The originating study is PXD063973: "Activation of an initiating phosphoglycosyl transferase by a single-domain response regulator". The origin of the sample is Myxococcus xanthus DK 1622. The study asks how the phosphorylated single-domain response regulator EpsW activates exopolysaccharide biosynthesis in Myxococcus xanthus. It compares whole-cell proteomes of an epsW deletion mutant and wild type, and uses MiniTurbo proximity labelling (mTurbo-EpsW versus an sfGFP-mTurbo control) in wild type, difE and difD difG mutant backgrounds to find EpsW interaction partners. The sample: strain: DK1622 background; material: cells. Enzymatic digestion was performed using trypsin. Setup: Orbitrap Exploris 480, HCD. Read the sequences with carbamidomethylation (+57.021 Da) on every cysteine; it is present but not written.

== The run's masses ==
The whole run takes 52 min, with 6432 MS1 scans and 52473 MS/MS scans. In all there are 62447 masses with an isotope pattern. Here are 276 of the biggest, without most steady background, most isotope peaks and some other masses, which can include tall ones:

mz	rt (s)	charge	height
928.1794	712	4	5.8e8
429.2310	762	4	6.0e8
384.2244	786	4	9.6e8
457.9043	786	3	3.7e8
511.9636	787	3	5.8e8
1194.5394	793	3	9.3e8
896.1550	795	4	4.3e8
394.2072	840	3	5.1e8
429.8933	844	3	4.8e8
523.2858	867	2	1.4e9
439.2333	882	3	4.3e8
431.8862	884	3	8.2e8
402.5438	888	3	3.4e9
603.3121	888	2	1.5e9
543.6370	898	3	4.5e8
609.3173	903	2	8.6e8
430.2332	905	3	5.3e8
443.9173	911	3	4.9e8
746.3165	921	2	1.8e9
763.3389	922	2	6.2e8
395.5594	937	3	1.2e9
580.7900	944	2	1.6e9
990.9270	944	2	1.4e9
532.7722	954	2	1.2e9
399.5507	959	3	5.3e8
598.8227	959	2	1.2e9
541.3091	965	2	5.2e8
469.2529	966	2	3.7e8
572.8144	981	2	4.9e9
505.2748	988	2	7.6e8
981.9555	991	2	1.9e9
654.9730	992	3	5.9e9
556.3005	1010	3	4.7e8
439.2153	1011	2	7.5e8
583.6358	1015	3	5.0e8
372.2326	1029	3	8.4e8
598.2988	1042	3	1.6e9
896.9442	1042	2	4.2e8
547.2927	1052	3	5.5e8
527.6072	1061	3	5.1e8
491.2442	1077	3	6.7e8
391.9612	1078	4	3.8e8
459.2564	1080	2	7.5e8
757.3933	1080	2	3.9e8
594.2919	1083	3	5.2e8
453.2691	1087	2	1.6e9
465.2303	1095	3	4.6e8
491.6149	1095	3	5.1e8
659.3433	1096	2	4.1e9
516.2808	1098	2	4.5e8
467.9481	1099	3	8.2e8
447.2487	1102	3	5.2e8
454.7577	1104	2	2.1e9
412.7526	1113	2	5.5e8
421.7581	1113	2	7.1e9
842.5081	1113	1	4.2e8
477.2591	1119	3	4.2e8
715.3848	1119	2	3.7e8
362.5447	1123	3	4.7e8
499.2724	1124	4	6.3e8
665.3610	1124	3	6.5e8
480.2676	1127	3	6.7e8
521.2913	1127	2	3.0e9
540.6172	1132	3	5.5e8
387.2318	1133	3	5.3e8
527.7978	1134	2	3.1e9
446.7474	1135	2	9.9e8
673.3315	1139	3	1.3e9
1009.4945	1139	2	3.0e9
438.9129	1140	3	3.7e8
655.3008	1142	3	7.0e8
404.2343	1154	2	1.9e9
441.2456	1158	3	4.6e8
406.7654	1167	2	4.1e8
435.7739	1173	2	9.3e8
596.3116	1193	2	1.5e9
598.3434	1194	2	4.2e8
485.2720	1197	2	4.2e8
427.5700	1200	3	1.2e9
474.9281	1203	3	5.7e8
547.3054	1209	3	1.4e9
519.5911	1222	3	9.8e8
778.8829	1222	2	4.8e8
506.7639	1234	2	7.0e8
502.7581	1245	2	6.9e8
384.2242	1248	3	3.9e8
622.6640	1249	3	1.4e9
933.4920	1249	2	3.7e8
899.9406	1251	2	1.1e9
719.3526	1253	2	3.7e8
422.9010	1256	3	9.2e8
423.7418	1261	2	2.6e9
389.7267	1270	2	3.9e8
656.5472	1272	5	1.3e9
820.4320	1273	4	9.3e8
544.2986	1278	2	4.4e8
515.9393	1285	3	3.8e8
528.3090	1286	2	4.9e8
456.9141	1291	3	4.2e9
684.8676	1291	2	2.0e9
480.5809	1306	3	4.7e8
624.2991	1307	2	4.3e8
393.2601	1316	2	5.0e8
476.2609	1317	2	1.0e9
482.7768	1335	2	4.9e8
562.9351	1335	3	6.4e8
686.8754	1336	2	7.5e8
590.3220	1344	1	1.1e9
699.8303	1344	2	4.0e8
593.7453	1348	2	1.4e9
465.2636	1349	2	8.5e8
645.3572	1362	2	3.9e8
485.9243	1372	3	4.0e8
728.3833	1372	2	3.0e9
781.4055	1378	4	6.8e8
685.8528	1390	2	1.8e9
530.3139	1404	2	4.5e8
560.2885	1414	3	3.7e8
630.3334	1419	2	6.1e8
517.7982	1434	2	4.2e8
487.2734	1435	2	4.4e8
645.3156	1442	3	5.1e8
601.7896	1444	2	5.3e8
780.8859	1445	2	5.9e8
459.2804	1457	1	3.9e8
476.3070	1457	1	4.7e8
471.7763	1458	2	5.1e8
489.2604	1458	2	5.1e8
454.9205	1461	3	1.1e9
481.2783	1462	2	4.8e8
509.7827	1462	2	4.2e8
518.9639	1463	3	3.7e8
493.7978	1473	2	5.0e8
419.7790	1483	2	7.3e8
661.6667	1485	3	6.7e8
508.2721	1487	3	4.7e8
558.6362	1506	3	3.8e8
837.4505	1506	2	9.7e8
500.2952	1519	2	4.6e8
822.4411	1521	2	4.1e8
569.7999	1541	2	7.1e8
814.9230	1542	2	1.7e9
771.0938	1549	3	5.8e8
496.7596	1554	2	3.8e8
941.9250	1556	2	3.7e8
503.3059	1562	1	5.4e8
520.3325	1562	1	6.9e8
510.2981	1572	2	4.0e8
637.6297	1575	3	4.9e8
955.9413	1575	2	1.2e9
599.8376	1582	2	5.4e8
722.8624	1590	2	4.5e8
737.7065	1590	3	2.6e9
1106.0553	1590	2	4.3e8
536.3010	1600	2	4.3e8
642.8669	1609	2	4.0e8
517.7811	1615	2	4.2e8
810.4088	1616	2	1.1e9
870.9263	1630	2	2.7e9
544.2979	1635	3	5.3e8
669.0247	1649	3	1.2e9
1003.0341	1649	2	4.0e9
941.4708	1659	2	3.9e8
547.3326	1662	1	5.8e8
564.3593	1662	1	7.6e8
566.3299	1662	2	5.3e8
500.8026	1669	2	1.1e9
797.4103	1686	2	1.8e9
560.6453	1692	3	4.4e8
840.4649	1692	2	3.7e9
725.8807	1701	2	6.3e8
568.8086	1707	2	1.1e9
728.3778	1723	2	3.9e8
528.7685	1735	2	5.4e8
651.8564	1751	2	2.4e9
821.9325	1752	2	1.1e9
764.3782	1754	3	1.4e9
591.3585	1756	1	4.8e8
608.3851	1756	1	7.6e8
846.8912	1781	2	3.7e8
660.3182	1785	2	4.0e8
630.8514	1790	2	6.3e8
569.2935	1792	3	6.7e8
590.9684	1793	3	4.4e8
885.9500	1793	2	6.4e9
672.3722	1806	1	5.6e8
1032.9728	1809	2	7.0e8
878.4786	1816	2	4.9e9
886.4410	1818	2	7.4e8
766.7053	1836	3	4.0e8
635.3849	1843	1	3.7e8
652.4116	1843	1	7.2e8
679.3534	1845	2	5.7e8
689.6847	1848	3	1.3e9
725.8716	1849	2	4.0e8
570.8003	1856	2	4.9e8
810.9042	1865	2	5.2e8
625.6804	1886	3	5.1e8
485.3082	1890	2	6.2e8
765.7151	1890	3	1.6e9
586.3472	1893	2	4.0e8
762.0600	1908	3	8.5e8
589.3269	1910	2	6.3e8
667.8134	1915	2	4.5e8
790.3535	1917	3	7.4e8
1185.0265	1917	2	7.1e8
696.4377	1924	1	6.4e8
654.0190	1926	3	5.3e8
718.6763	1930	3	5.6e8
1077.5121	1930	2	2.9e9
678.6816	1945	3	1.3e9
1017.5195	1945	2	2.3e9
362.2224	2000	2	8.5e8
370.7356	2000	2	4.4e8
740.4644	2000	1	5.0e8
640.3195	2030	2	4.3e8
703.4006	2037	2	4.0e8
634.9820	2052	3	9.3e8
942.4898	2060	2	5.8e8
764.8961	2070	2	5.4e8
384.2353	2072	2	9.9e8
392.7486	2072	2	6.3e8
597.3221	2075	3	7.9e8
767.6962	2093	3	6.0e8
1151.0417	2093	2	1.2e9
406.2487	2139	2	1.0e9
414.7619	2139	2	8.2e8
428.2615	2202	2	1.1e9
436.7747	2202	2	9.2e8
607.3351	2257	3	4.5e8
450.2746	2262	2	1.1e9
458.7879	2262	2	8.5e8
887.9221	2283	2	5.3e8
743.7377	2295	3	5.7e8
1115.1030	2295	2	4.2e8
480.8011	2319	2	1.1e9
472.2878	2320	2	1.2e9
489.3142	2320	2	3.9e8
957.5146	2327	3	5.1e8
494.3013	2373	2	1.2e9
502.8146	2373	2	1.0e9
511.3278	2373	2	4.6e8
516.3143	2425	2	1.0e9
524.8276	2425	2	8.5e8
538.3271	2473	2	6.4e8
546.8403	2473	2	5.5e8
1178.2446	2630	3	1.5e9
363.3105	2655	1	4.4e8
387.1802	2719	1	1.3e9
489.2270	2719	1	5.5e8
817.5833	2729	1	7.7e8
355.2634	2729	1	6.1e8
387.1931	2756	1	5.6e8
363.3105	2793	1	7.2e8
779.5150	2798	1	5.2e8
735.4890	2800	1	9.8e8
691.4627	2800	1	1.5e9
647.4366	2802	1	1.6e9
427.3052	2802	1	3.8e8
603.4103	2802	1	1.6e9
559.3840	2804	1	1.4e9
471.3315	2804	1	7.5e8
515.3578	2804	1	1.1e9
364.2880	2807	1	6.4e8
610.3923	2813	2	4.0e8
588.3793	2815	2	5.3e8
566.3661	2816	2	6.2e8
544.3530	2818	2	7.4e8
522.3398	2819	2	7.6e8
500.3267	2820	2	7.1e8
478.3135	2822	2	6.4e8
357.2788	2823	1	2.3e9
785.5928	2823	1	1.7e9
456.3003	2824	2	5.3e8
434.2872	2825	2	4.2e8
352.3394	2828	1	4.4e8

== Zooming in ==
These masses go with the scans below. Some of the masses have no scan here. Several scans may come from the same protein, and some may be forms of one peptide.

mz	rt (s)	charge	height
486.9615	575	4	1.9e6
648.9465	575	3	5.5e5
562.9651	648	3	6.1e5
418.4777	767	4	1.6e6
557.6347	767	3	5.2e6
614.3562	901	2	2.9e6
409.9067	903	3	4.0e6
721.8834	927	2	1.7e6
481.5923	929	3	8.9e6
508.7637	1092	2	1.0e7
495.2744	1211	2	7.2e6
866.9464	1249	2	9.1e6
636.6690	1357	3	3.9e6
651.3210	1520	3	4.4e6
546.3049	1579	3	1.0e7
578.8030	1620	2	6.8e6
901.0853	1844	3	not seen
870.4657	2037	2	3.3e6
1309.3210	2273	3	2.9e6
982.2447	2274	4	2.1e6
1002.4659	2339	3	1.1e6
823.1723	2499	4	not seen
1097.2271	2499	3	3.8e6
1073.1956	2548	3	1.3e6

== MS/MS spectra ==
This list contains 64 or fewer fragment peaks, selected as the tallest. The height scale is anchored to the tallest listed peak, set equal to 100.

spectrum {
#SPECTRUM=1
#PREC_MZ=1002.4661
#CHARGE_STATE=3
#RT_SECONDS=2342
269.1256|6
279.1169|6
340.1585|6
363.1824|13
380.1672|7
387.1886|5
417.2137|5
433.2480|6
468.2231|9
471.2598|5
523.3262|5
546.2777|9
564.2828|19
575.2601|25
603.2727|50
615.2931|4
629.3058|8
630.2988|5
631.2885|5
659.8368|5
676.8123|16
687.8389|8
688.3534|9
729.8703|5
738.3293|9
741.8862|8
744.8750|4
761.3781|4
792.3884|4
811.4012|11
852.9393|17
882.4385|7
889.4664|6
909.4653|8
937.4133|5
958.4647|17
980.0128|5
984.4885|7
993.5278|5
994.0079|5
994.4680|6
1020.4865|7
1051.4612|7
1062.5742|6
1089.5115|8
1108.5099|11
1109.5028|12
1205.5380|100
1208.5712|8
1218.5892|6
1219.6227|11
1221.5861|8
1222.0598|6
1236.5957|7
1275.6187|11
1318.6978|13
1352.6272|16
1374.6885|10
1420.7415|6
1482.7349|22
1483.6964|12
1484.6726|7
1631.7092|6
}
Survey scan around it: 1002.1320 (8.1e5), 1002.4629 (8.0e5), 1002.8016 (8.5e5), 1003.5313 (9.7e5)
ID: MFTLAPGNSTPSAVFMFPGGGAQYPDMGR with an M+1 precursor
Certainty: highly likely
Protein: Polyketide synthase type I (MXAN_3620, Q1D6B6)
Ion assignments: 269.1256 (internal PGN); 279.1169 (b2); 363.1824 (y3); 380.1672 (b3); 433.2480 (internal FTLA); 468.2231 (internal PGGGAQ); 546.2777 (b5-H2O); 564.2828 (b5); 575.2601 (y5); 603.2727 (y12 2+); 676.8123 (y13 2+); 738.3293 (y6); 937.4133 (y8); 1020.4865 (b10); 1051.4612 (y10); 1205.5380 (y12); 1275.6187 (b13); 1352.6272 (y13); 1374.6885 (b14)

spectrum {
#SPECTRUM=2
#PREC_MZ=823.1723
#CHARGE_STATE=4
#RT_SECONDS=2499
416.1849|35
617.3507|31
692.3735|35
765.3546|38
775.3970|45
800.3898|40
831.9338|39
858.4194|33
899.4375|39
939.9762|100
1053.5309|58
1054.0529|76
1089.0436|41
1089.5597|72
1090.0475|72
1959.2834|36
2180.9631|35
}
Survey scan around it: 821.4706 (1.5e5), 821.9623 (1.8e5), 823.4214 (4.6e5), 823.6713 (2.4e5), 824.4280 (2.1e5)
ID: NVSDPSSLVTLANLTDLATMESTGAIAGGMKPK
Certainty: highly likely
Protein: Acetylglutamate kinase (argB, Q1D264)
Ion assignments: 416.1849 (b4); 617.3507 (y6); 775.3970 (y16 2+); 800.3898 (b8); 831.9338 (y17 2+); 899.4375 (b9); 939.9762 (y19 2+); 1053.5309 (y21 2+); 1089.0436 (y22 2+)

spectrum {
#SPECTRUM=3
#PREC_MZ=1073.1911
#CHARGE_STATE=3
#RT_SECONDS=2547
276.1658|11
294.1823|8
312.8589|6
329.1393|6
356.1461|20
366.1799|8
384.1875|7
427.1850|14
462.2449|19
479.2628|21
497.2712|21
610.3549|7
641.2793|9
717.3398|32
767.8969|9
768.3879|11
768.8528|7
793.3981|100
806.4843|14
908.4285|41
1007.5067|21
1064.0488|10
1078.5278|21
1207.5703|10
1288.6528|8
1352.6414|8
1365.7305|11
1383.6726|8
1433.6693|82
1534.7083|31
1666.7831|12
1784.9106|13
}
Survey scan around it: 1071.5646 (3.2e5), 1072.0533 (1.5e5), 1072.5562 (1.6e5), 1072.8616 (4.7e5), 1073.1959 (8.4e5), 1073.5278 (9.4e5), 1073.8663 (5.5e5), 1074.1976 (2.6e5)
ID: NAPTLPIVSNVTGTWMTPEEAVDPAYWTR with an M+1 precursor
Certainty: more likely than not
Close rivals: NAPTLPIVSN[Deamidated]VTGTWMTPEEAVDPAYWTR - less likely
Protein: Polyketide synthase type I (MXAN_3620, Q1D6B6)
Ion assignments, taking the likeliest candidate: 276.1658 (y2); 356.1461 (internal PEE); 366.1799 (b4-H2O); 384.1875 (b4); 427.1850 (internal PEEA); 462.2449 (y3); 479.2628 (b5-H2O); 497.2712 (b5); 610.3549 (internal PIVSNV); 641.2793 (internal PEEAVD); 717.3398 (y12 2+); 793.3981 (y6); 806.4843 (b8); 908.4285 (y7); 1007.5067 (y8); 1078.5278 (y9); 1207.5703 (y10); 1365.7305 (b14); 1433.6693 (y12); 1534.7083 (y13)

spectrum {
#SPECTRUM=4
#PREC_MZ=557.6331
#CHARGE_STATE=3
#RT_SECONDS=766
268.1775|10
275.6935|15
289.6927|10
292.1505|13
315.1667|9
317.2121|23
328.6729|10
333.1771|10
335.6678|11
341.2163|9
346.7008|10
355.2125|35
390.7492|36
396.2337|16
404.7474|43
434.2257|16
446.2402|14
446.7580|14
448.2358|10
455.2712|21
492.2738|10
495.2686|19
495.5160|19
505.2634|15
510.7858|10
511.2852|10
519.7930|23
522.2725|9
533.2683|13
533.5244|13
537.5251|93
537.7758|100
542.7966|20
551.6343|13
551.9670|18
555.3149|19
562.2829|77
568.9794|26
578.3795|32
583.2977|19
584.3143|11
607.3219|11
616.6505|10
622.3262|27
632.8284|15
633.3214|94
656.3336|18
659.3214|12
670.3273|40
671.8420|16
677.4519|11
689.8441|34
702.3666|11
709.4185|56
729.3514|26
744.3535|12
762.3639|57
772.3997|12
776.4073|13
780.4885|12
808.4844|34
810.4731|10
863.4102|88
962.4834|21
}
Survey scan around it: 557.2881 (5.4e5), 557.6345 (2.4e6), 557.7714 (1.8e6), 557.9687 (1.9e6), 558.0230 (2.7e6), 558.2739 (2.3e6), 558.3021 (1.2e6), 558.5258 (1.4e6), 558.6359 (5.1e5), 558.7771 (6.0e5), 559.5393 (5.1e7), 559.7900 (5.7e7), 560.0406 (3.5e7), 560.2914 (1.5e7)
ID: KRPPVMVTEAGATEGK
Certainty: almost certain
Protein: Acetylglutamate kinase (argB, Q1D264)
Ion assignments: 268.1775 (b2-NH3); 289.6927 (b5 2+); 315.1667 (y3-H2O); 333.1771 (y3); 346.7008 (b6-NH3 2+); 355.2125 (b6 2+); 396.2337 (b7-NH3 2+); 404.7474 (b7 2+); 434.2257 (y4); 446.7580 (b8-NH3 2+); 455.2712 (b8 2+); 505.2634 (y5); 510.7858 (b9-H2O 2+); 511.2852 (b9-H2O 2+ isotope); 519.7930 (b9 2+); 551.6343 (parent-H2O 3+); 551.9670 (parent-H2O 3+ isotope); 555.3149 (b10 2+); 562.2829 (y6); 578.3795 (b5); 633.3214 (y7); 709.4185 (b6); 744.3535 (y8-H2O); 762.3639 (y8); 780.4885 (a7); 808.4844 (b7); 863.4102 (y9); 962.4834 (y10)

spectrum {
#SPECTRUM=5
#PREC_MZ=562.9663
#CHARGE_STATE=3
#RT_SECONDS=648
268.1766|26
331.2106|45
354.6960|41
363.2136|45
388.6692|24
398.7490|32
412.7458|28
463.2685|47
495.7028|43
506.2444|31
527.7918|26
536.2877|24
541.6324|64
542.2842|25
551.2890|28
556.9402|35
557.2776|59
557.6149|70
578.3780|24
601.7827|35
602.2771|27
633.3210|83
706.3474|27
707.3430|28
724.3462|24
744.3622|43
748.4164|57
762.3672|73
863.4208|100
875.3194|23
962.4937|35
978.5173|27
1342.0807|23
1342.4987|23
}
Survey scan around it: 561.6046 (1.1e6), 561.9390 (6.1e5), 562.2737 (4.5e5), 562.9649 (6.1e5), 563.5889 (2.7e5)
Relative to scan 4, the neutral mass is about 16.00 Da heavier. Shared peaks include that scan's b5, y7, y8, y9 and y10. Moved by the same mass, divided by the ion's charge: scan 4's b6 2+ to 363.2136, b7 2+ to 412.7458, b8 2+ to 463.2685, b9 2+ to 527.7918.
ID: KRPPVM[Oxidation]VTEAGATEGK
Certainty: highly likely
Protein: Acetylglutamate kinase (argB, Q1D264)
Ion assignments: 268.1766 (b2-NH3); 354.6960 (b6-NH3 2+); 363.2136 (b6 2+); 412.7458 (b7 2+); 463.2685 (b8 2+); 527.7918 (b9 2+); 541.6324 (parent-CH4SO 3+); 578.3780 (b5); 633.3210 (y7); 744.3622 (y8-H2O); 762.3672 (y8); 863.4208 (y9); 962.4937 (y10)

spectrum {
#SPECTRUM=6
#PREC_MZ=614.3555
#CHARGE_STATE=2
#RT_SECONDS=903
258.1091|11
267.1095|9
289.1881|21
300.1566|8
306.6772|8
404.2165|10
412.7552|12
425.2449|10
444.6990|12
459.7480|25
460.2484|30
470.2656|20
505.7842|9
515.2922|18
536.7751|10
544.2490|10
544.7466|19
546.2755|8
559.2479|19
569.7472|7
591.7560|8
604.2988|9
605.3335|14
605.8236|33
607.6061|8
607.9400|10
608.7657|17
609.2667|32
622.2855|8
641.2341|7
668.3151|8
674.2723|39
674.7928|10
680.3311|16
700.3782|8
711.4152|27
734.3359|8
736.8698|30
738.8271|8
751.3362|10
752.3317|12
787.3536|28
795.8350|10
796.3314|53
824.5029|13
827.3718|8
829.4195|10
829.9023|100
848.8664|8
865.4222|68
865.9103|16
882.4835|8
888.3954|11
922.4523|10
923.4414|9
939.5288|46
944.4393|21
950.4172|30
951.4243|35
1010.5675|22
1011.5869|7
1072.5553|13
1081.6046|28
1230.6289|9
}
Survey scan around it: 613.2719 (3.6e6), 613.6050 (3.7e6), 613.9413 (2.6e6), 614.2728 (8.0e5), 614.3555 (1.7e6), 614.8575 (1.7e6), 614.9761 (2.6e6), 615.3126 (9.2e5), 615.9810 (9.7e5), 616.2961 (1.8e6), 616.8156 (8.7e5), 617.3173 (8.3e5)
ID: RVTSAPVLDAAK
Certainty: almost certain
Protein: Acetylglutamate kinase (argB, Q1D264)
Ion assignments: 258.1091 (internal DAA); 289.1881 (y3); 300.1566 (internal LDA); 306.6772 (b6 2+); 404.2165 (y4); 412.7552 (b8 2+); 470.2656 (b9 2+); 505.7842 (b10 2+); 515.2922 (b5); 711.4152 (b7); 824.5029 (b8); 939.5288 (b9); 1010.5675 (b10); 1081.6046 (b11)

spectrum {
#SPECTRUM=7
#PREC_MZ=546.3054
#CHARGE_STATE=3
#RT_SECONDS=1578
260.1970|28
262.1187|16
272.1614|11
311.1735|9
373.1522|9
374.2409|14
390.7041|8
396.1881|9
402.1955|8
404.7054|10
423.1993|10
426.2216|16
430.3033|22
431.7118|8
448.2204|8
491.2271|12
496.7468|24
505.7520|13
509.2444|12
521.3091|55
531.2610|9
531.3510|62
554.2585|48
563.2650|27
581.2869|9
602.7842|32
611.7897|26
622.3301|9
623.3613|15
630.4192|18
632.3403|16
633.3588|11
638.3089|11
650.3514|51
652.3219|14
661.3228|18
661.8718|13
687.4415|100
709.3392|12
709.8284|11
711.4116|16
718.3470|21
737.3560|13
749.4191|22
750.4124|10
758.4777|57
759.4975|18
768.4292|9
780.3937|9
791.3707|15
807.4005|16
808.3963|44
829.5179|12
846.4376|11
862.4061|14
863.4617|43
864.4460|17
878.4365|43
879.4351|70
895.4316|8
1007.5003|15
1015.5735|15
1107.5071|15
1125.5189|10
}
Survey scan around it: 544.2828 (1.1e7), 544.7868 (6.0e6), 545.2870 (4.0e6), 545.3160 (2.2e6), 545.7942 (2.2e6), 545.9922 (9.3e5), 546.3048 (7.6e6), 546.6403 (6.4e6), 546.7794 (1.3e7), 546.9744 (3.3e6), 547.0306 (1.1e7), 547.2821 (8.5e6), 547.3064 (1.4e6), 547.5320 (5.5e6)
ID: TNVGHLDAAAGVTGLLK
Certainty: almost certain
Protein: Polyketide synthase type I (MXAN_3620, Q1D6B6)
Ion assignments: 260.1970 (y2); 272.1614 (internal TGL); 396.1881 (b8-NH3 2+); 404.7054 (b8 2+); 423.1993 (internal GHLD); 430.3033 (y4); 431.7118 (b9-NH3 2+); 509.2444 (b5); 531.3510 (y5); 622.3301 (b6); 630.4192 (y6); 633.3588 (y13 2+); 661.8718 (y14 2+); 687.4415 (y7); 711.4116 (y15 2+); 737.3560 (b7); 758.4777 (y8); 768.4292 (y16 2+); 791.3707 (b8-NH3); 808.3963 (b8); 829.5179 (y9); 862.4061 (b9-NH3); 879.4351 (b9); 1007.5003 (b11); 1015.5735 (y11)
Apparently also in the isolation window: ELEHFKEPDPVNVEFNLK [z=4] - 374.2409 (y3); 521.3091 (y4); 650.3514 (y5); 749.4191 (y6); 863.4617 (y7); 1125.5189 (b9)

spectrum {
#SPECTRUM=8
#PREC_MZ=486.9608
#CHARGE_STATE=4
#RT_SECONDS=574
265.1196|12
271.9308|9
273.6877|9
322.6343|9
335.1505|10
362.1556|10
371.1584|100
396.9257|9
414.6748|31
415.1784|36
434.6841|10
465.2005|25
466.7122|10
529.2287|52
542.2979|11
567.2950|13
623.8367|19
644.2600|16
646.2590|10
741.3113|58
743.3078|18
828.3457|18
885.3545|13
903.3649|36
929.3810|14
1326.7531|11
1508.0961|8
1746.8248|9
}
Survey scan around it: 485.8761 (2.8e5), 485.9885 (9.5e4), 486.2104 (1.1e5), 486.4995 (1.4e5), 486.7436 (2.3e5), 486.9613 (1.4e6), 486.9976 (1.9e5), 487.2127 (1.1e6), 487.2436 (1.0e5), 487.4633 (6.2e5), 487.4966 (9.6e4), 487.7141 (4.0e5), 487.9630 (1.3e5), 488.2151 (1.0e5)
ID: TGYHSQDGGITSPDGHCR
Certainty: highly likely
Protein: Polyketide synthase type I (MXAN_3620, Q1D6B6)
Ion assignments: 265.1196 (y4 2+); 322.6343 (y5 2+); 335.1505 (y2); 362.1556 (y6-H2O 2+); 371.1584 (y6 2+); 414.6748 (y7 2+); 465.2005 (y8 2+); 529.2287 (y4); 644.2600 (y5); 741.3113 (y6); 828.3457 (y7); 885.3545 (b9-H2O); 903.3649 (b9); 929.3810 (y8)

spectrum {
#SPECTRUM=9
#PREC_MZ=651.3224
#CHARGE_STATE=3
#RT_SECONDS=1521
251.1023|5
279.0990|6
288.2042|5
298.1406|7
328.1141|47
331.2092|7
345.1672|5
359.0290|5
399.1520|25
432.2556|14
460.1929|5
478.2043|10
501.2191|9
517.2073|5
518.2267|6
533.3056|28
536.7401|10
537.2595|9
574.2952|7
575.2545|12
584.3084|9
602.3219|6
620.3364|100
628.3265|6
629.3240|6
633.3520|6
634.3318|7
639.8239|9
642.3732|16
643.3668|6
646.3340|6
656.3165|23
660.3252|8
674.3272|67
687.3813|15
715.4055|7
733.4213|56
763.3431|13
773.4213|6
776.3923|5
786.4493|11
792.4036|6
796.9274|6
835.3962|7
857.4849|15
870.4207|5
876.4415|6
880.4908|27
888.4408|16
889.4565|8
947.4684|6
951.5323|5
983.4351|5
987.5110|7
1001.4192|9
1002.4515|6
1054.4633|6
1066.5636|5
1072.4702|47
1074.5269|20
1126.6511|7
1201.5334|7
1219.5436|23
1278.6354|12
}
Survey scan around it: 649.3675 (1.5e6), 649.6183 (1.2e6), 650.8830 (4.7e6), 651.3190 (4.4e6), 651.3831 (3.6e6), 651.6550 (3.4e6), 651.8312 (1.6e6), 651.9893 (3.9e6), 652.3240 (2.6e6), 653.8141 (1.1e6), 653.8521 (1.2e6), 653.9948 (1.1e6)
ID: HPQDPVPDDAFLSTTVGR
Certainty: almost certain
Protein: Polyketide synthase type I (MXAN_3620, Q1D6B6)
Ion assignments: 328.1141 (internal PDD); 331.2092 (y3); 345.1672 (b3-H2O); 399.1520 (internal PDDA); 432.2556 (y4); 460.1929 (b4-H2O); 478.2043 (b4); 501.2191 (b9 2+); 533.3056 (y5); 536.7401 (b10 2+); 575.2545 (b5); 602.3219 (y6-H2O); 620.3364 (y6); 639.8239 (y12 2+); 646.3340 (a6); 656.3165 (b6-H2O); 674.3272 (b6); 715.4055 (y7-H2O); 733.4213 (y7); 880.4908 (y8); 951.5323 (y9); 983.4351 (b9-H2O); 1054.4633 (b10-H2O); 1066.5636 (y10); 1072.4702 (b10); 1201.5334 (b11-H2O); 1219.5436 (b11); 1278.6354 (y12)

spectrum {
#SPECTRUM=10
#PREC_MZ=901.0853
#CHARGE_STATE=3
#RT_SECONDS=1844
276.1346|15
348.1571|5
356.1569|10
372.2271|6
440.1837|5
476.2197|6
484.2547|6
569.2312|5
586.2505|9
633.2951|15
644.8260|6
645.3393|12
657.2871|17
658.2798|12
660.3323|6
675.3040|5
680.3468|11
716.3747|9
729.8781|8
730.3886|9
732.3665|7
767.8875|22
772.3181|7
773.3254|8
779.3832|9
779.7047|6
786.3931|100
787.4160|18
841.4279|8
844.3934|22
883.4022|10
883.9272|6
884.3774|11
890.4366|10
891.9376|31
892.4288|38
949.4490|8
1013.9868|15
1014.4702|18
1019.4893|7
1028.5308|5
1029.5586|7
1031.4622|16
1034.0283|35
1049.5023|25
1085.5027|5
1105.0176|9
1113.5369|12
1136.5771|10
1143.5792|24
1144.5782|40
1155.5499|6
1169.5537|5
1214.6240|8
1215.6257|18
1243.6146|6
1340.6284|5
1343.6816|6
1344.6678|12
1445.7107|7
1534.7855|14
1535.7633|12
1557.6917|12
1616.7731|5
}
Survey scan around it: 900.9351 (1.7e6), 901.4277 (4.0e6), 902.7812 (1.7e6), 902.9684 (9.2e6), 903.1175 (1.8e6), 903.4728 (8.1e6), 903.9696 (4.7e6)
ID: AEFQQAEDTFPAMVGNDKDFLATR
Certainty: highly likely
Protein: Polyketide synthase type I (MXAN_3620, Q1D6B6)
Ion assignments: 348.1571 (b3); 476.2197 (b4); 586.2505 (b5-H2O); 657.2871 (b6-H2O); 658.2798 (b6-NH3); 675.3040 (b6); 767.8875 (y14 2+); 841.4279 (y15 2+); 891.9376 (y16 2+); 949.4490 (y17 2+); 1013.9868 (y18 2+); 1049.5023 (y19 2+); 1105.0176 (y20-NH3 2+); 1113.5369 (y20 2+); 1136.5771 (y10); 1534.7855 (y14)

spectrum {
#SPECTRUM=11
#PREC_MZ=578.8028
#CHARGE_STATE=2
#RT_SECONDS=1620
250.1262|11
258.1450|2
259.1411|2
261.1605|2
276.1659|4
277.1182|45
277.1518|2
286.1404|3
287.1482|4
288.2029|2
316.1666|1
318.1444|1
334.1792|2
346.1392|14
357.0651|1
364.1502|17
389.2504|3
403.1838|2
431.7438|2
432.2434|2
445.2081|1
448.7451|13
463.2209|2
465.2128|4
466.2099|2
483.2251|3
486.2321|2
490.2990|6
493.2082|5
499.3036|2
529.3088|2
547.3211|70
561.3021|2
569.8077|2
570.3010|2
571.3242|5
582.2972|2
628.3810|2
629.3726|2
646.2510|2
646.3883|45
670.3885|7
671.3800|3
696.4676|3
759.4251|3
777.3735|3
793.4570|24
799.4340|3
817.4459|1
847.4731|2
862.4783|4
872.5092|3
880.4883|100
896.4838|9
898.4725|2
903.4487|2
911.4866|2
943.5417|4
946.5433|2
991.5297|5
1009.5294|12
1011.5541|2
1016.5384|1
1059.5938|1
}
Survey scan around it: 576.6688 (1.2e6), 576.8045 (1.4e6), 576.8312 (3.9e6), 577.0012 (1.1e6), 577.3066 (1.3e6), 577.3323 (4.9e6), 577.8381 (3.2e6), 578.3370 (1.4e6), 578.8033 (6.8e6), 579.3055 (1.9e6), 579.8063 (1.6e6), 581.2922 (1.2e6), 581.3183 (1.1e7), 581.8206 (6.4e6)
ID: FESFVGTLTR
Certainty: almost certain
Protein: Polyketide synthase type I (MXAN_3620, Q1D6B6)
Ion assignments: 258.1450 (internal VGT); 259.1411 (y2-NH3); 276.1659 (y2); 277.1182 (b2); 346.1392 (b3-H2O); 364.1502 (b3); 389.2504 (y3); 431.7438 (y8-H2O 2+); 432.2434 (y8-H2O 2+ isotope); 463.2209 (internal ESFV); 490.2990 (y4); 493.2082 (b4-H2O); 529.3088 (y5-H2O); 547.3211 (y5); 628.3810 (y6-H2O); 646.3883 (y6); 793.4570 (y7); 862.4783 (y8-H2O); 880.4883 (y8); 991.5297 (y9-H2O); 1009.5294 (y9)
Apparently also in the isolation window: DVALEQEILK [z=2] - 286.1404 (b3); 759.4251 (y6); 872.5092 (y7); 943.5417 (y8)

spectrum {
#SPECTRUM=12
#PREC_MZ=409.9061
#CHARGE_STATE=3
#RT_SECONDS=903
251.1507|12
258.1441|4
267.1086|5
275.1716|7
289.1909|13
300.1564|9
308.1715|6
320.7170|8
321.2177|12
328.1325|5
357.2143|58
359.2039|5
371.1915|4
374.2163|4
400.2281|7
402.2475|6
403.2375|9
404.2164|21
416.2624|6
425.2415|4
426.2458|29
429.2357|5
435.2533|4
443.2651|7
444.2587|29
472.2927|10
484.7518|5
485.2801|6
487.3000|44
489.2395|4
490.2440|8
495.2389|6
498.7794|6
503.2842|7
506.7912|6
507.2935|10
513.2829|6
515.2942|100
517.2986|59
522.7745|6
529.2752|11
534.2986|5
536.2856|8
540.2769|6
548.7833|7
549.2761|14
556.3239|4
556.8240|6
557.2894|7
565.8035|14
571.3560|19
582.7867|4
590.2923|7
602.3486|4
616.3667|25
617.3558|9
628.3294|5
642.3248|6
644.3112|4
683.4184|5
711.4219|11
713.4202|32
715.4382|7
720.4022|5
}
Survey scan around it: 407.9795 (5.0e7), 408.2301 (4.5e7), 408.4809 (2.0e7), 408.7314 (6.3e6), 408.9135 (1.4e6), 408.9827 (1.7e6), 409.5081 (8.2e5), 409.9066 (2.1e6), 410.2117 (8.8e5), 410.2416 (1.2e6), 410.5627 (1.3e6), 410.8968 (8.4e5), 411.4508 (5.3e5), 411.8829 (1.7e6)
Same neutral mass as scan 6, at another charge and at about the same time. Recurring here: that scan's b5, b7, y3 and y4.
ID: RVTSAPVLDAAK
Certainty: almost certain
Protein: Acetylglutamate kinase (argB, Q1D264)
Ion assignments: 289.1909 (y3); 300.1564 (internal LDA); 357.2143 (y7 2+); 371.1915 (internal LDAA); 404.2164 (y4); 416.2624 (a4); 425.2415 (internal PVLD); 426.2458 (b4-H2O); 444.2587 (b4); 487.3000 (a5); 515.2942 (b5); 517.2986 (y5); 616.3667 (y6); 683.4184 (a7); 711.4219 (b7); 713.4202 (y7)

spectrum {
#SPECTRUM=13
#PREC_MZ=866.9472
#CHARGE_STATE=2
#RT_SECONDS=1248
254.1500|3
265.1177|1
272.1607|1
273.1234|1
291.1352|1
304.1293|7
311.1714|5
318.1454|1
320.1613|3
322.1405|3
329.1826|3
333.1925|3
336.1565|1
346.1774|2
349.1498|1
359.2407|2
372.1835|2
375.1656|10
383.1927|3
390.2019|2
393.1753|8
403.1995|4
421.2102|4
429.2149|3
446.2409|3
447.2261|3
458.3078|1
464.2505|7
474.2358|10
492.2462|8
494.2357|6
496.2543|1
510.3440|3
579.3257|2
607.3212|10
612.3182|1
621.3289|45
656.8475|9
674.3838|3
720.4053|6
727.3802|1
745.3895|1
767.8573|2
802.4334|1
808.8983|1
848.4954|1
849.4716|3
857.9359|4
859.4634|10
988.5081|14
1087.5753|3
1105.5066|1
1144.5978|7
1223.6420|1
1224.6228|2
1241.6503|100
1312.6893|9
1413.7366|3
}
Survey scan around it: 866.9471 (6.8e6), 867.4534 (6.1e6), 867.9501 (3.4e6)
ID: VGYTAPGVEGQSEVIAR
Certainty: almost certain
Protein: Polyketide synthase type I (MXAN_3620, Q1D6B6)
Ion assignments: 254.1500 (internal PGV); 265.1177 (internal YT); 304.1293 (internal GYT-H2O); 318.1454 (internal YTA-H2O); 320.1613 (b3); 322.1405 (internal GYT); 336.1565 (internal YTA); 359.2407 (y3); 383.1927 (internal PGVE); 393.1753 (internal GYTA); 403.1995 (b4-H2O); 421.2102 (b4); 458.3078 (y4); 464.2505 (a5); 474.2358 (b5-H2O); 492.2462 (b5); 612.3182 (y12-H2O 2+); 621.3289 (y12 2+); 656.8475 (y13 2+); 674.3838 (y6); 727.3802 (b8-H2O); 745.3895 (b8); 808.8983 (y16-NH3 2+); 857.9359 (parent-H2O 2+); 859.4634 (y8); 988.5081 (y9); 1087.5753 (y10); 1144.5978 (y11); 1223.6420 (y12-H2O); 1224.6228 (y12-NH3); 1241.6503 (y12); 1312.6893 (y13); 1413.7366 (y14)

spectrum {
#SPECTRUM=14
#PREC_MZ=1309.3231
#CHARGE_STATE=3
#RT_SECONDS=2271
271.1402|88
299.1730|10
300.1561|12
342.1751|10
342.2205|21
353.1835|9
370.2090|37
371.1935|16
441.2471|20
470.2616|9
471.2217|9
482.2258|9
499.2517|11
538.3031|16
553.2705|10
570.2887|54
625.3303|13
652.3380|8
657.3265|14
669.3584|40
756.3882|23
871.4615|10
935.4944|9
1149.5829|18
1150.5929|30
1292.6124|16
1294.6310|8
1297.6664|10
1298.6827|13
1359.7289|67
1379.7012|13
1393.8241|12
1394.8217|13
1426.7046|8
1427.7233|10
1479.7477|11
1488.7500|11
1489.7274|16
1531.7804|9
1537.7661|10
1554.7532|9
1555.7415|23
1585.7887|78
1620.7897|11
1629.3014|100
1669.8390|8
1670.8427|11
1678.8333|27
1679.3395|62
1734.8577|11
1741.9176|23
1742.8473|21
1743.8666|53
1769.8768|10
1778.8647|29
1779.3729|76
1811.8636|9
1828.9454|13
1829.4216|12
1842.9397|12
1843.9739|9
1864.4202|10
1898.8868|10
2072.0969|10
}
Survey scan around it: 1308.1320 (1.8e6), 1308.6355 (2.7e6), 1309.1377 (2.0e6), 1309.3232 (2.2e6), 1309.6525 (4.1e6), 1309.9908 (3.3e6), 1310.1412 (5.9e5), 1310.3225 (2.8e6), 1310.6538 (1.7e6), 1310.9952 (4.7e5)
ID: AQAVAEVSPDSISYVEAHGTATPLGDPVEVQALTEAFR
Certainty: highly likely
Protein: Polyketide synthase type I (MXAN_3620, Q1D6B6)
Ion assignments: 271.1402 (b3); 299.1730 (internal QAV); 300.1561 (internal VAE); 353.1835 (b4-NH3); 370.2090 (b4); 371.1935 (internal AVAE); 441.2471 (b5); 570.2887 (b6); 652.3380 (b7-NH3); 669.3584 (b7); 756.3882 (b8); 871.4615 (y16 2+); 935.4944 (y8); 1359.7289 (y12); 1379.7012 (y26 2+); 1427.7233 (y27-NH3 2+); 1479.7477 (y28 2+); 1531.7804 (y14); 1585.7887 (y30 2+); 1620.7897 (y31-NH3 2+); 1629.3014 (y31 2+); 1669.8390 (y32-H2O 2+); 1678.8333 (y32 2+); 1679.3395 (y32 2+ isotope); 1734.8577 (y33-NH3 2+); 1741.9176 (y16); 1769.8768 (y34-H2O 2+); 1778.8647 (y34 2+); 1779.3729 (y34 2+ isotope)

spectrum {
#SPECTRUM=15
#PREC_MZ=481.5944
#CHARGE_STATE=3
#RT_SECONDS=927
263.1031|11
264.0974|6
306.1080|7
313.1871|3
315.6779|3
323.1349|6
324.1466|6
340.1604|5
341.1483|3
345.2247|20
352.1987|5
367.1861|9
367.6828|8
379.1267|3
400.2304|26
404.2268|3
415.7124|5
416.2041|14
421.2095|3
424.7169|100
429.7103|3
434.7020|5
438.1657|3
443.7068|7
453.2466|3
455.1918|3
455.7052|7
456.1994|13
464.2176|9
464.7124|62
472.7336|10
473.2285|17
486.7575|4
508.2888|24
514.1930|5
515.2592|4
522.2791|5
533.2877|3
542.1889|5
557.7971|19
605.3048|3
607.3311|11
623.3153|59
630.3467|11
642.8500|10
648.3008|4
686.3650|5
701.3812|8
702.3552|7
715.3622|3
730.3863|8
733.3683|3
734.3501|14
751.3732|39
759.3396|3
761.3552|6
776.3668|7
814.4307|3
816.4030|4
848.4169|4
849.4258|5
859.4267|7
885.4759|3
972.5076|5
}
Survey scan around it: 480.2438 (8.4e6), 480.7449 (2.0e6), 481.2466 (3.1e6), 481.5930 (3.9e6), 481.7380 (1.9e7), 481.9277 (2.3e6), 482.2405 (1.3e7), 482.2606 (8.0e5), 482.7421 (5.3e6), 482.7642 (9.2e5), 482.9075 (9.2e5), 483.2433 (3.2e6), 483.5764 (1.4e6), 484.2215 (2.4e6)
ID: ASAVAALESKDPQR
Certainty: highly likely
Protein: Polyketide synthase type I (MXAN_3620, Q1D6B6)
Ion assignments: 400.2304 (y3); 421.2095 (y7-H2O 2+); 453.2466 (b6-H2O); 486.7575 (y8 2+); 515.2592 (y4); 557.7971 (y10 2+); 607.3311 (y11 2+); 642.8500 (y12 2+); 686.3650 (y13 2+); 730.3863 (y6); 859.4267 (y7); 972.5076 (y8)
Apparently also in the isolation window: NPQDYLGR [z=2] - 340.1604 (b3); 345.2247 (y3); 455.1918 (b4); 508.2888 (y4); 623.3153 (y5); 751.3732 (y6)

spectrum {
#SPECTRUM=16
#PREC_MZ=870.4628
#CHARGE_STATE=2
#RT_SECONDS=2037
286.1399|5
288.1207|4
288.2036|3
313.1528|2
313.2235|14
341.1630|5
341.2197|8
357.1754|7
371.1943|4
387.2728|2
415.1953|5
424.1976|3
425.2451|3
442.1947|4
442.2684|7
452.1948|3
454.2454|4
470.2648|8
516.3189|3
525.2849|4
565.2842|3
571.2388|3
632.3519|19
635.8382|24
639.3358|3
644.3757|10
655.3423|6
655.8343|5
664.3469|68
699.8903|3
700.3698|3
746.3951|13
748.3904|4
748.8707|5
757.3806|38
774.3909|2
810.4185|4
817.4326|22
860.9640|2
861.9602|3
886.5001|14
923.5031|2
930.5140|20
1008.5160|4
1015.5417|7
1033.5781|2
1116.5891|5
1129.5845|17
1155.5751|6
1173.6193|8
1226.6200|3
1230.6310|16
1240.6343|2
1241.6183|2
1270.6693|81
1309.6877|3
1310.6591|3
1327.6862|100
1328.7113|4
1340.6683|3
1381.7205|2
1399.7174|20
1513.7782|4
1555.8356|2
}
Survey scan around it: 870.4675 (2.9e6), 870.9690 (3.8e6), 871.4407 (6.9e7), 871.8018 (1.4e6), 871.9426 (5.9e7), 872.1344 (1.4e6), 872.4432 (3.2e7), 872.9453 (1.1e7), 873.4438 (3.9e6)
ID: ALGVEPGWLANPNFVR
Certainty: almost certain
Protein: Polyketide synthase type I (MXAN_3620, Q1D6B6)
Ion assignments: 286.1399 (internal GVE); 313.2235 (a4); 341.1630 (internal PGW); 341.2197 (b4); 442.2684 (a5); 454.2454 (internal PGWL); 470.2648 (b5); 525.2849 (internal PGWLA); 632.3519 (y5); 635.8382 (y11 2+); 700.3698 (y12 2+); 746.3951 (y6); 810.4185 (b8); 817.4326 (y7); 861.9602 (parent-NH3 2+); 923.5031 (b9); 930.5140 (y8); 1116.5891 (y9); 1173.6193 (y10); 1270.6693 (y11); 1381.7205 (y12-H2O); 1399.7174 (y12)
Apparently also in the isolation window: DIWPTNEEIQEVIR [z=2] - 288.2036 (y2); 387.2728 (y3); 415.1953 (b3); 516.3189 (y4); 644.3757 (y5); 886.5001 (y7); 1015.5417 (y8); 1129.5845 (y9); 1230.6310 (y10); 1327.6862 (y11)

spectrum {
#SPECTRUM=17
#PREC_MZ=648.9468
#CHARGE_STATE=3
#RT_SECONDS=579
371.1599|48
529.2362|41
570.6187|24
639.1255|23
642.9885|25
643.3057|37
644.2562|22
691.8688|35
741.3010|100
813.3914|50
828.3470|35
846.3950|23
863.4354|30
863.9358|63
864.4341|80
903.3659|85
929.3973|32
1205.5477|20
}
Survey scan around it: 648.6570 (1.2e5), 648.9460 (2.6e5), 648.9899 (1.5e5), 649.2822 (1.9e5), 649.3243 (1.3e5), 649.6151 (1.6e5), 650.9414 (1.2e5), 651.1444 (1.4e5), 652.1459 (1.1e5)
Same neutral mass as scan 8, at another charge and at about the same time. Recurring here: scan 8's b9, y4, y5, y6, y6 2+, y7 and y8.
ID: TGYHSQDGGITSPDGHCR
Certainty: highly likely
Protein: Polyketide synthase type I (MXAN_3620, Q1D6B6)
Ion assignments: 371.1599 (y6 2+); 529.2362 (y4); 644.2562 (y5); 741.3010 (y6); 828.3470 (y7); 903.3659 (b9); 929.3973 (y8)

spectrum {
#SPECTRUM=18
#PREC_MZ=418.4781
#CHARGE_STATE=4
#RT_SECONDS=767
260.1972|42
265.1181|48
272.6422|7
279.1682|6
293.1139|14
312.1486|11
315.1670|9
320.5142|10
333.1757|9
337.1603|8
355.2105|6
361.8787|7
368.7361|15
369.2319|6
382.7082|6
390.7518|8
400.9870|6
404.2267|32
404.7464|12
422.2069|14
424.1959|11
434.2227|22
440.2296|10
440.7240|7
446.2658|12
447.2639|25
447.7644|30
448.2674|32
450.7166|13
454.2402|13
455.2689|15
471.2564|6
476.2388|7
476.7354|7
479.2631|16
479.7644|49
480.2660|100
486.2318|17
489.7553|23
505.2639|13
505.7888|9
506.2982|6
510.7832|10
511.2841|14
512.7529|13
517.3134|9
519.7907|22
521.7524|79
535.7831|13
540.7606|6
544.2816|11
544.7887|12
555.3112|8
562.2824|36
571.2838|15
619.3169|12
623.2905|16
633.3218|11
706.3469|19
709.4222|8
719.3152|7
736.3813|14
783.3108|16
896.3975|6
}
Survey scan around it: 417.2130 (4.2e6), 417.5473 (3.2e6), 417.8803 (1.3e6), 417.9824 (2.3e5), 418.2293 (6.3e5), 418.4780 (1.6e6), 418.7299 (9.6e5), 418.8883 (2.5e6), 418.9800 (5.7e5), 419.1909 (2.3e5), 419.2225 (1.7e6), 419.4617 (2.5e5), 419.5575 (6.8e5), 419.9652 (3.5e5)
Same neutral mass as scan 4, in a different charge state and at about the same time. Recurring here: that scan's b8 2+, b9 2+, b10 2+, y3, y4, y5, y6 and y7.
ID: KRPPVMVTEAGATEGK
Certainty: almost certain
Protein: Acetylglutamate kinase (argB, Q1D264)
Ion assignments: 272.6422 (y6-H2O 2+); 315.1670 (y3-H2O); 333.1757 (y3); 355.2105 (b6 2+); 404.7464 (b7 2+); 434.2227 (y4); 446.2658 (b8-H2O 2+); 455.2689 (b8 2+); 505.2639 (y5); 510.7832 (b9-H2O 2+); 511.2841 (b9-NH3 2+); 519.7907 (b9 2+); 544.2816 (y6-H2O); 555.3112 (b10 2+); 562.2824 (y6); 633.3218 (y7); 709.4222 (b6)

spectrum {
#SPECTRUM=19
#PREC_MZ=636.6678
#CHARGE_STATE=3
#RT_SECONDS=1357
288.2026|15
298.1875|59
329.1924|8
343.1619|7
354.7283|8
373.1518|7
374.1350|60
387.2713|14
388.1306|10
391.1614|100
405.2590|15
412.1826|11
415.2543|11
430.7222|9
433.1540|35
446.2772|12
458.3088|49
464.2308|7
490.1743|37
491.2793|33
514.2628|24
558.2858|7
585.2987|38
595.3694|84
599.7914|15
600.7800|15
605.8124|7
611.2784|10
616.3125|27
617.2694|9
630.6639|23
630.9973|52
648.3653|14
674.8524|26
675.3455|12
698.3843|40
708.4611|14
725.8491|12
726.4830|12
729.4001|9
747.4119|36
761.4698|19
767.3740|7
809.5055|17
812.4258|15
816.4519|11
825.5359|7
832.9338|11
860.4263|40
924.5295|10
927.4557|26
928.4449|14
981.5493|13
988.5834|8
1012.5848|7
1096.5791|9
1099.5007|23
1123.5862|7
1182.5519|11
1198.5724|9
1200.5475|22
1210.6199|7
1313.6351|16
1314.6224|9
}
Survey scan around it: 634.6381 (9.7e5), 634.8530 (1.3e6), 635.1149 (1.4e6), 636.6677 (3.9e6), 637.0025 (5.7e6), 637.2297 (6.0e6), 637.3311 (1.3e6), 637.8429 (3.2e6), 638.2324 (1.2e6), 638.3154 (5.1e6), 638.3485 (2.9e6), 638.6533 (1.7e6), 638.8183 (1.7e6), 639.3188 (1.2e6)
ID: RLEDALNDGDTIHAVIR
Certainty: almost certain
Protein: Polyketide synthase type I (MXAN_3620, Q1D6B6)
Ion assignments: 288.2026 (y2); 298.1875 (y5 2+); 343.1619 (internal LND); 354.7283 (y6 2+); 387.2713 (y3); 405.2590 (y7 2+); 458.3088 (y4); 464.2308 (b8 2+); 491.2793 (y9 2+); 514.2628 (b4); 585.2987 (b5); 595.3694 (y5); 600.7800 (b11 2+); 605.8124 (y11 2+); 630.6639 (parent-H2O 3+); 630.9973 (parent-NH3 3+); 698.3843 (b6); 708.4611 (y6); 725.8491 (b13 2+); 809.5055 (y7); 812.4258 (b7); 924.5295 (y8); 927.4557 (b8); 981.5493 (y9); 1096.5791 (y10); 1099.5007 (b10); 1182.5519 (b11-H2O); 1200.5475 (b11); 1210.6199 (y11); 1313.6351 (b12)

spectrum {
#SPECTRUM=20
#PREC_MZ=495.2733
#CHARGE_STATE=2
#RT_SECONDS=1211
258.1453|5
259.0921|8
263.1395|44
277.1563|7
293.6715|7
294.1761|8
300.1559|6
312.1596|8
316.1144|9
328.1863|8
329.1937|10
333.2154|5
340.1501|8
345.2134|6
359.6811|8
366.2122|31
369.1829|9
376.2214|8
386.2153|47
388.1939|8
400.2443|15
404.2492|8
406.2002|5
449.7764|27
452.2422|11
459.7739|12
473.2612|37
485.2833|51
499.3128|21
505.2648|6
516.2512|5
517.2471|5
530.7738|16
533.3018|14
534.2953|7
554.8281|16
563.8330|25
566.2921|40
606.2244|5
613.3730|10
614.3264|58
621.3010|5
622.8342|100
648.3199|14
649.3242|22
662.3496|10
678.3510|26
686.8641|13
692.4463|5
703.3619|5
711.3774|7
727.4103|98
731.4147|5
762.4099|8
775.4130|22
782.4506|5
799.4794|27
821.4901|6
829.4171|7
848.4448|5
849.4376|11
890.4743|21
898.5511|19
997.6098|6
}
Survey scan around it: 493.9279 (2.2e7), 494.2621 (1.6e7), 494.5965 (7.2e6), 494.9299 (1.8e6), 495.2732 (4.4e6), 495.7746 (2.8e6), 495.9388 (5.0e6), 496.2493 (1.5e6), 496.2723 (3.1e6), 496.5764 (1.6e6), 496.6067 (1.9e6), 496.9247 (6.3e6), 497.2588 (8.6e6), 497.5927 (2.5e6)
ID: VYLEVGPGR
Certainty: almost certain
Protein: Polyketide synthase type I (MXAN_3620, Q1D6B6)
Ion assignments: 263.1395 (b2); 329.1937 (y3); 376.2214 (b3); 386.2153 (y4); 406.2002 (internal YLE); 485.2833 (y5); 505.2648 (b4); 614.3264 (y6); 727.4103 (y7); 890.4743 (y8)

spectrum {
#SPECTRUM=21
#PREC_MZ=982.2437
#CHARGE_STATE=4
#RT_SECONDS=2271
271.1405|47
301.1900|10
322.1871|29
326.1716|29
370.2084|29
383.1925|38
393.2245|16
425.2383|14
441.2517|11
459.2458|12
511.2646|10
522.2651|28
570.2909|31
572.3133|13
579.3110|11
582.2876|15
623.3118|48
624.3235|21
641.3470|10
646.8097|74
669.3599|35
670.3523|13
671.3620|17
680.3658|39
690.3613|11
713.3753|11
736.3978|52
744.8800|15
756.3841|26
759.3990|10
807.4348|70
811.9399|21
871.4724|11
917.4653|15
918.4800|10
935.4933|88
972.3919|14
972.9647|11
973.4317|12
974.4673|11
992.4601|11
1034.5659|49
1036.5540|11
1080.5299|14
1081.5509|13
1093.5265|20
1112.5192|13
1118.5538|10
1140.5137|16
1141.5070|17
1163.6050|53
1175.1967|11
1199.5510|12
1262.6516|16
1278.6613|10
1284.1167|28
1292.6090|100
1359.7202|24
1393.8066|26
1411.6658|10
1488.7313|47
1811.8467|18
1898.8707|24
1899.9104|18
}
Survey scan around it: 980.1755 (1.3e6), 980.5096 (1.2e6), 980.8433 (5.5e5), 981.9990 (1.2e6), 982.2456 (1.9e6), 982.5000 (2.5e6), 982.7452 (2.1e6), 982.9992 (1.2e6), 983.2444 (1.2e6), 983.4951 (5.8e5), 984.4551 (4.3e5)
Same neutral mass as scan 14, at another charge and at about the same time. The peaks in common include scan 14's b4, b5, b6, b7, b8, y8, y12 and y16 2+.
ID: AQAVAEVSPDSISYVEAHGTATPLGDPVEVQALTEAFR
Certainty: almost certain
Protein: Polyketide synthase type I (MXAN_3620, Q1D6B6)
Ion assignments: 271.1405 (b3); 322.1871 (y2); 326.1716 (internal PVE); 370.2084 (b4); 383.1925 (internal PLGD); 393.2245 (y3); 425.2383 (internal PVEV); 441.2517 (b5); 459.2458 (y8-H2O 2+); 522.2651 (y4); 570.2909 (b6); 579.3110 (internal PLGDPV); 623.3118 (y5); 669.3599 (b7); 671.3620 (y12-H2O 2+); 680.3658 (y12 2+); 736.3978 (y6); 756.3841 (b8); 807.4348 (y7); 871.4724 (y16 2+); 918.4800 (y8-NH3); 935.4933 (y8); 1034.5659 (y9); 1036.5540 (y20 2+); 1163.6050 (y10); 1262.6516 (y11); 1284.1167 (b26 2+); 1359.7202 (y12)

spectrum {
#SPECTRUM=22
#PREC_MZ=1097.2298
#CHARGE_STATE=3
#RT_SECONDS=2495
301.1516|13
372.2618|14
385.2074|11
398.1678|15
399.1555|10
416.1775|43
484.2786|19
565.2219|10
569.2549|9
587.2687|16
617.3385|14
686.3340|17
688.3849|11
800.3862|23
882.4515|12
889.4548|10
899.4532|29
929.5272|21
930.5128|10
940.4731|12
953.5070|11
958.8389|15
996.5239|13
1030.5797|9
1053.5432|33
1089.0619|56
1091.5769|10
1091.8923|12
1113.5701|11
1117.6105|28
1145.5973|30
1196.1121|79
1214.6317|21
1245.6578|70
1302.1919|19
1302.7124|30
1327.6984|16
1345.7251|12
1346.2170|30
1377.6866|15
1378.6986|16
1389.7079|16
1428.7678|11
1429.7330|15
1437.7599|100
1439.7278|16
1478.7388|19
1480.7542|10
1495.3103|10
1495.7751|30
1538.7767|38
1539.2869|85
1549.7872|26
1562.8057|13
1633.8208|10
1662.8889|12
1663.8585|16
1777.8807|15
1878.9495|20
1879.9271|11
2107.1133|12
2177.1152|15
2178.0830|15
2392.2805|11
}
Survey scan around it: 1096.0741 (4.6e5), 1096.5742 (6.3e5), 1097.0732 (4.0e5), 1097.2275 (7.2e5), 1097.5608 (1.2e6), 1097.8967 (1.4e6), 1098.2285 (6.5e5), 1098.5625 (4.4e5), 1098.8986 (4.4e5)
Same neutral mass as scan 2, in a different charge state and at about the same time. The peaks in common include that scan's b4, b8, b9, y6, y21 2+ and y22 2+.
ID: NVSDPSSLVTLANLTDLATMESTGAIAGGMKPK
Certainty: almost certain
Protein: Acetylglutamate kinase (argB, Q1D264)
Ion assignments: 301.1516 (b3); 372.2618 (y3); 385.2074 (internal PSSL); 398.1678 (b4-H2O); 399.1555 (b4-NH3); 416.1775 (b4); 484.2786 (internal PSSLV); 617.3385 (y6); 688.3849 (y7); 800.3862 (b8); 889.4548 (y18 2+); 899.4532 (b9); 929.5272 (y10); 996.5239 (y20 2+); 1030.5797 (y11); 1053.5432 (y21 2+); 1089.0619 (y22 2+); 1091.5769 (parent-NH3 3+); 1113.5701 (b11); 1117.6105 (y12); 1145.5973 (y23 2+); 1196.1121 (y24 2+); 1245.6578 (y25 2+); 1302.1919 (y26 2+); 1345.7251 (y27 2+); 1346.2170 (y27 2+ isotope); 1377.6866 (y14); 1378.6986 (y14 isotope); 1428.7678 (y29-H2O 2+); 1437.7599 (y29 2+); 1478.7388 (y15); 1495.7751 (b15-NH3); 1538.7767 (y31 2+); 1539.2869 (y31 2+ isotope); 1549.7872 (y16); 1662.8889 (y17); 1777.8807 (y18); 1878.9495 (y19); 2177.1152 (y22)

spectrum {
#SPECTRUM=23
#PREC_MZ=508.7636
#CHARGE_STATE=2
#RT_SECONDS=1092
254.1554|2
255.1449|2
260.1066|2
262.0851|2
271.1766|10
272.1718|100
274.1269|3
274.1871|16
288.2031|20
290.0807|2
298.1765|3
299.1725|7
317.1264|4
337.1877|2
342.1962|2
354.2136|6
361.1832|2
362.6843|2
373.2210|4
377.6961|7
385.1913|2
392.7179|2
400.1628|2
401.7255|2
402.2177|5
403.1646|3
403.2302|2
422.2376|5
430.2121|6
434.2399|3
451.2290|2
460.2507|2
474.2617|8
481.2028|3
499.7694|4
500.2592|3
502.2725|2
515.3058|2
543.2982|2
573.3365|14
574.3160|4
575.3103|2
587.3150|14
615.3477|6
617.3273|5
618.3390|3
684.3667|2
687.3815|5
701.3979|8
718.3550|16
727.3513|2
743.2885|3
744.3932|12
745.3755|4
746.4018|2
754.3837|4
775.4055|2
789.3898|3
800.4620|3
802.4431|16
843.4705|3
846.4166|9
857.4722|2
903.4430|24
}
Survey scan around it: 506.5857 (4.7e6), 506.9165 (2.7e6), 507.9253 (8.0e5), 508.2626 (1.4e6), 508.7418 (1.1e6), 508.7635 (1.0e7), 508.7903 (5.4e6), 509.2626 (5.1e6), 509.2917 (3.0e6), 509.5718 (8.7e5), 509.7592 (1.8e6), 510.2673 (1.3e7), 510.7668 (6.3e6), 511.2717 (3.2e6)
ID: LGGAMLSDPR
Certainty: almost certain
Protein: Acetylglutamate kinase (argB, Q1D264)
Ion assignments: 255.1449 (y2-NH3); 260.1066 (internal GAM); 271.1766 (a4); 272.1718 (y2); 299.1725 (b4); 317.1264 (internal GGAM); 402.2177 (a5); 430.2121 (b5); 500.2592 (parent-NH3 2+); 543.2982 (b6); 587.3150 (y5); 718.3550 (y6); 727.3513 (b8-H2O); 789.3898 (y7); 846.4166 (y8); 903.4430 (y9)

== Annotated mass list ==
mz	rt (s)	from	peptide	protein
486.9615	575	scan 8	TGYHSQDGGITSPDGHCR	Polyketide synthase type I (Q1D6B6)
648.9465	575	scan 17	TGYHSQDGGITSPDGHCR	Polyketide synthase type I (Q1D6B6)
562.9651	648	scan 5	KRPPVM[Oxidation]VTEAGATEGK	argB
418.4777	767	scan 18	KRPPVMVTEAGATEGK	argB
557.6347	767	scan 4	KRPPVMVTEAGATEGK	argB
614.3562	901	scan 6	RVTSAPVLDAAK	argB
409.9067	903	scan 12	RVTSAPVLDAAK	argB
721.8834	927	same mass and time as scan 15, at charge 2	ASAVAALESKDPQR	Polyketide synthase type I (Q1D6B6)
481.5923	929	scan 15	ASAVAALESKDPQR	Polyketide synthase type I (Q1D6B6)
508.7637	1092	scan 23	LGGAMLSDPR	argB
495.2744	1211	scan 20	VYLEVGPGR	Polyketide synthase type I (Q1D6B6)
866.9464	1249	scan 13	VGYTAPGVEGQSEVIAR	Polyketide synthase type I (Q1D6B6)
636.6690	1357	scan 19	RLEDALNDGDTIHAVIR	Polyketide synthase type I (Q1D6B6)
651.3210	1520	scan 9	HPQDPVPDDAFLSTTVGR	Polyketide synthase type I (Q1D6B6)
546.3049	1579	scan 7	TNVGHLDAAAGVTGLLK	Polyketide synthase type I (Q1D6B6)
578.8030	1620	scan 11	FESFVGTLTR	Polyketide synthase type I (Q1D6B6)
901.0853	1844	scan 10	AEFQQAEDTFPAMVGNDKDFLATR	Polyketide synthase type I (Q1D6B6)
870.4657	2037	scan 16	ALGVEPGWLANPNFVR	Polyketide synthase type I (Q1D6B6)
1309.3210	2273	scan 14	AQAVAEVSPDSISYVEAHGTATPLGDPVEVQALTEAFR	Polyketide synthase type I (Q1D6B6)
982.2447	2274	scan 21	AQAVAEVSPDSISYVEAHGTATPLGDPVEVQALTEAFR	Polyketide synthase type I (Q1D6B6)
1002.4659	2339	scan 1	MFTLAPGNSTPSAVFMFPGGGAQYPDMGR with an M+1 precursor	Polyketide synthase type I (Q1D6B6)
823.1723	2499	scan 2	NVSDPSSLVTLANLTDLATMESTGAIAGGMKPK	argB
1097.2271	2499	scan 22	NVSDPSSLVTLANLTDLATMESTGAIAGGMKPK	argB
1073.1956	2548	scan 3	NAPTLPIVSNVTGTWMTPEEAVDPAYWTR with an M+1 precursor (uncertain)	Polyketide synthase type I (Q1D6B6)

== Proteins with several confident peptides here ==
- Scans 1, 3, 7, 8, 9, 10, 11, 13, 14, 15, 16, 17, 19, 20 and 21: 13 peptides of Polyketide synthase type I (MXAN_3620, Q1D6B6). These scans cover residues 54-69, 144-167, 220-237, 259-275, 287-341, 357-373, 510-552, 743-781, 803-811 and 835-852 of its 1507 residues.
- Scans 2, 4, 5, 6, 12, 18, 22 and 23: 4 peptides of Acetylglutamate kinase (argB, Q1D264). These scans cover residues 30-39, 86-97, 134-149 and 223-255 of its 308 residues.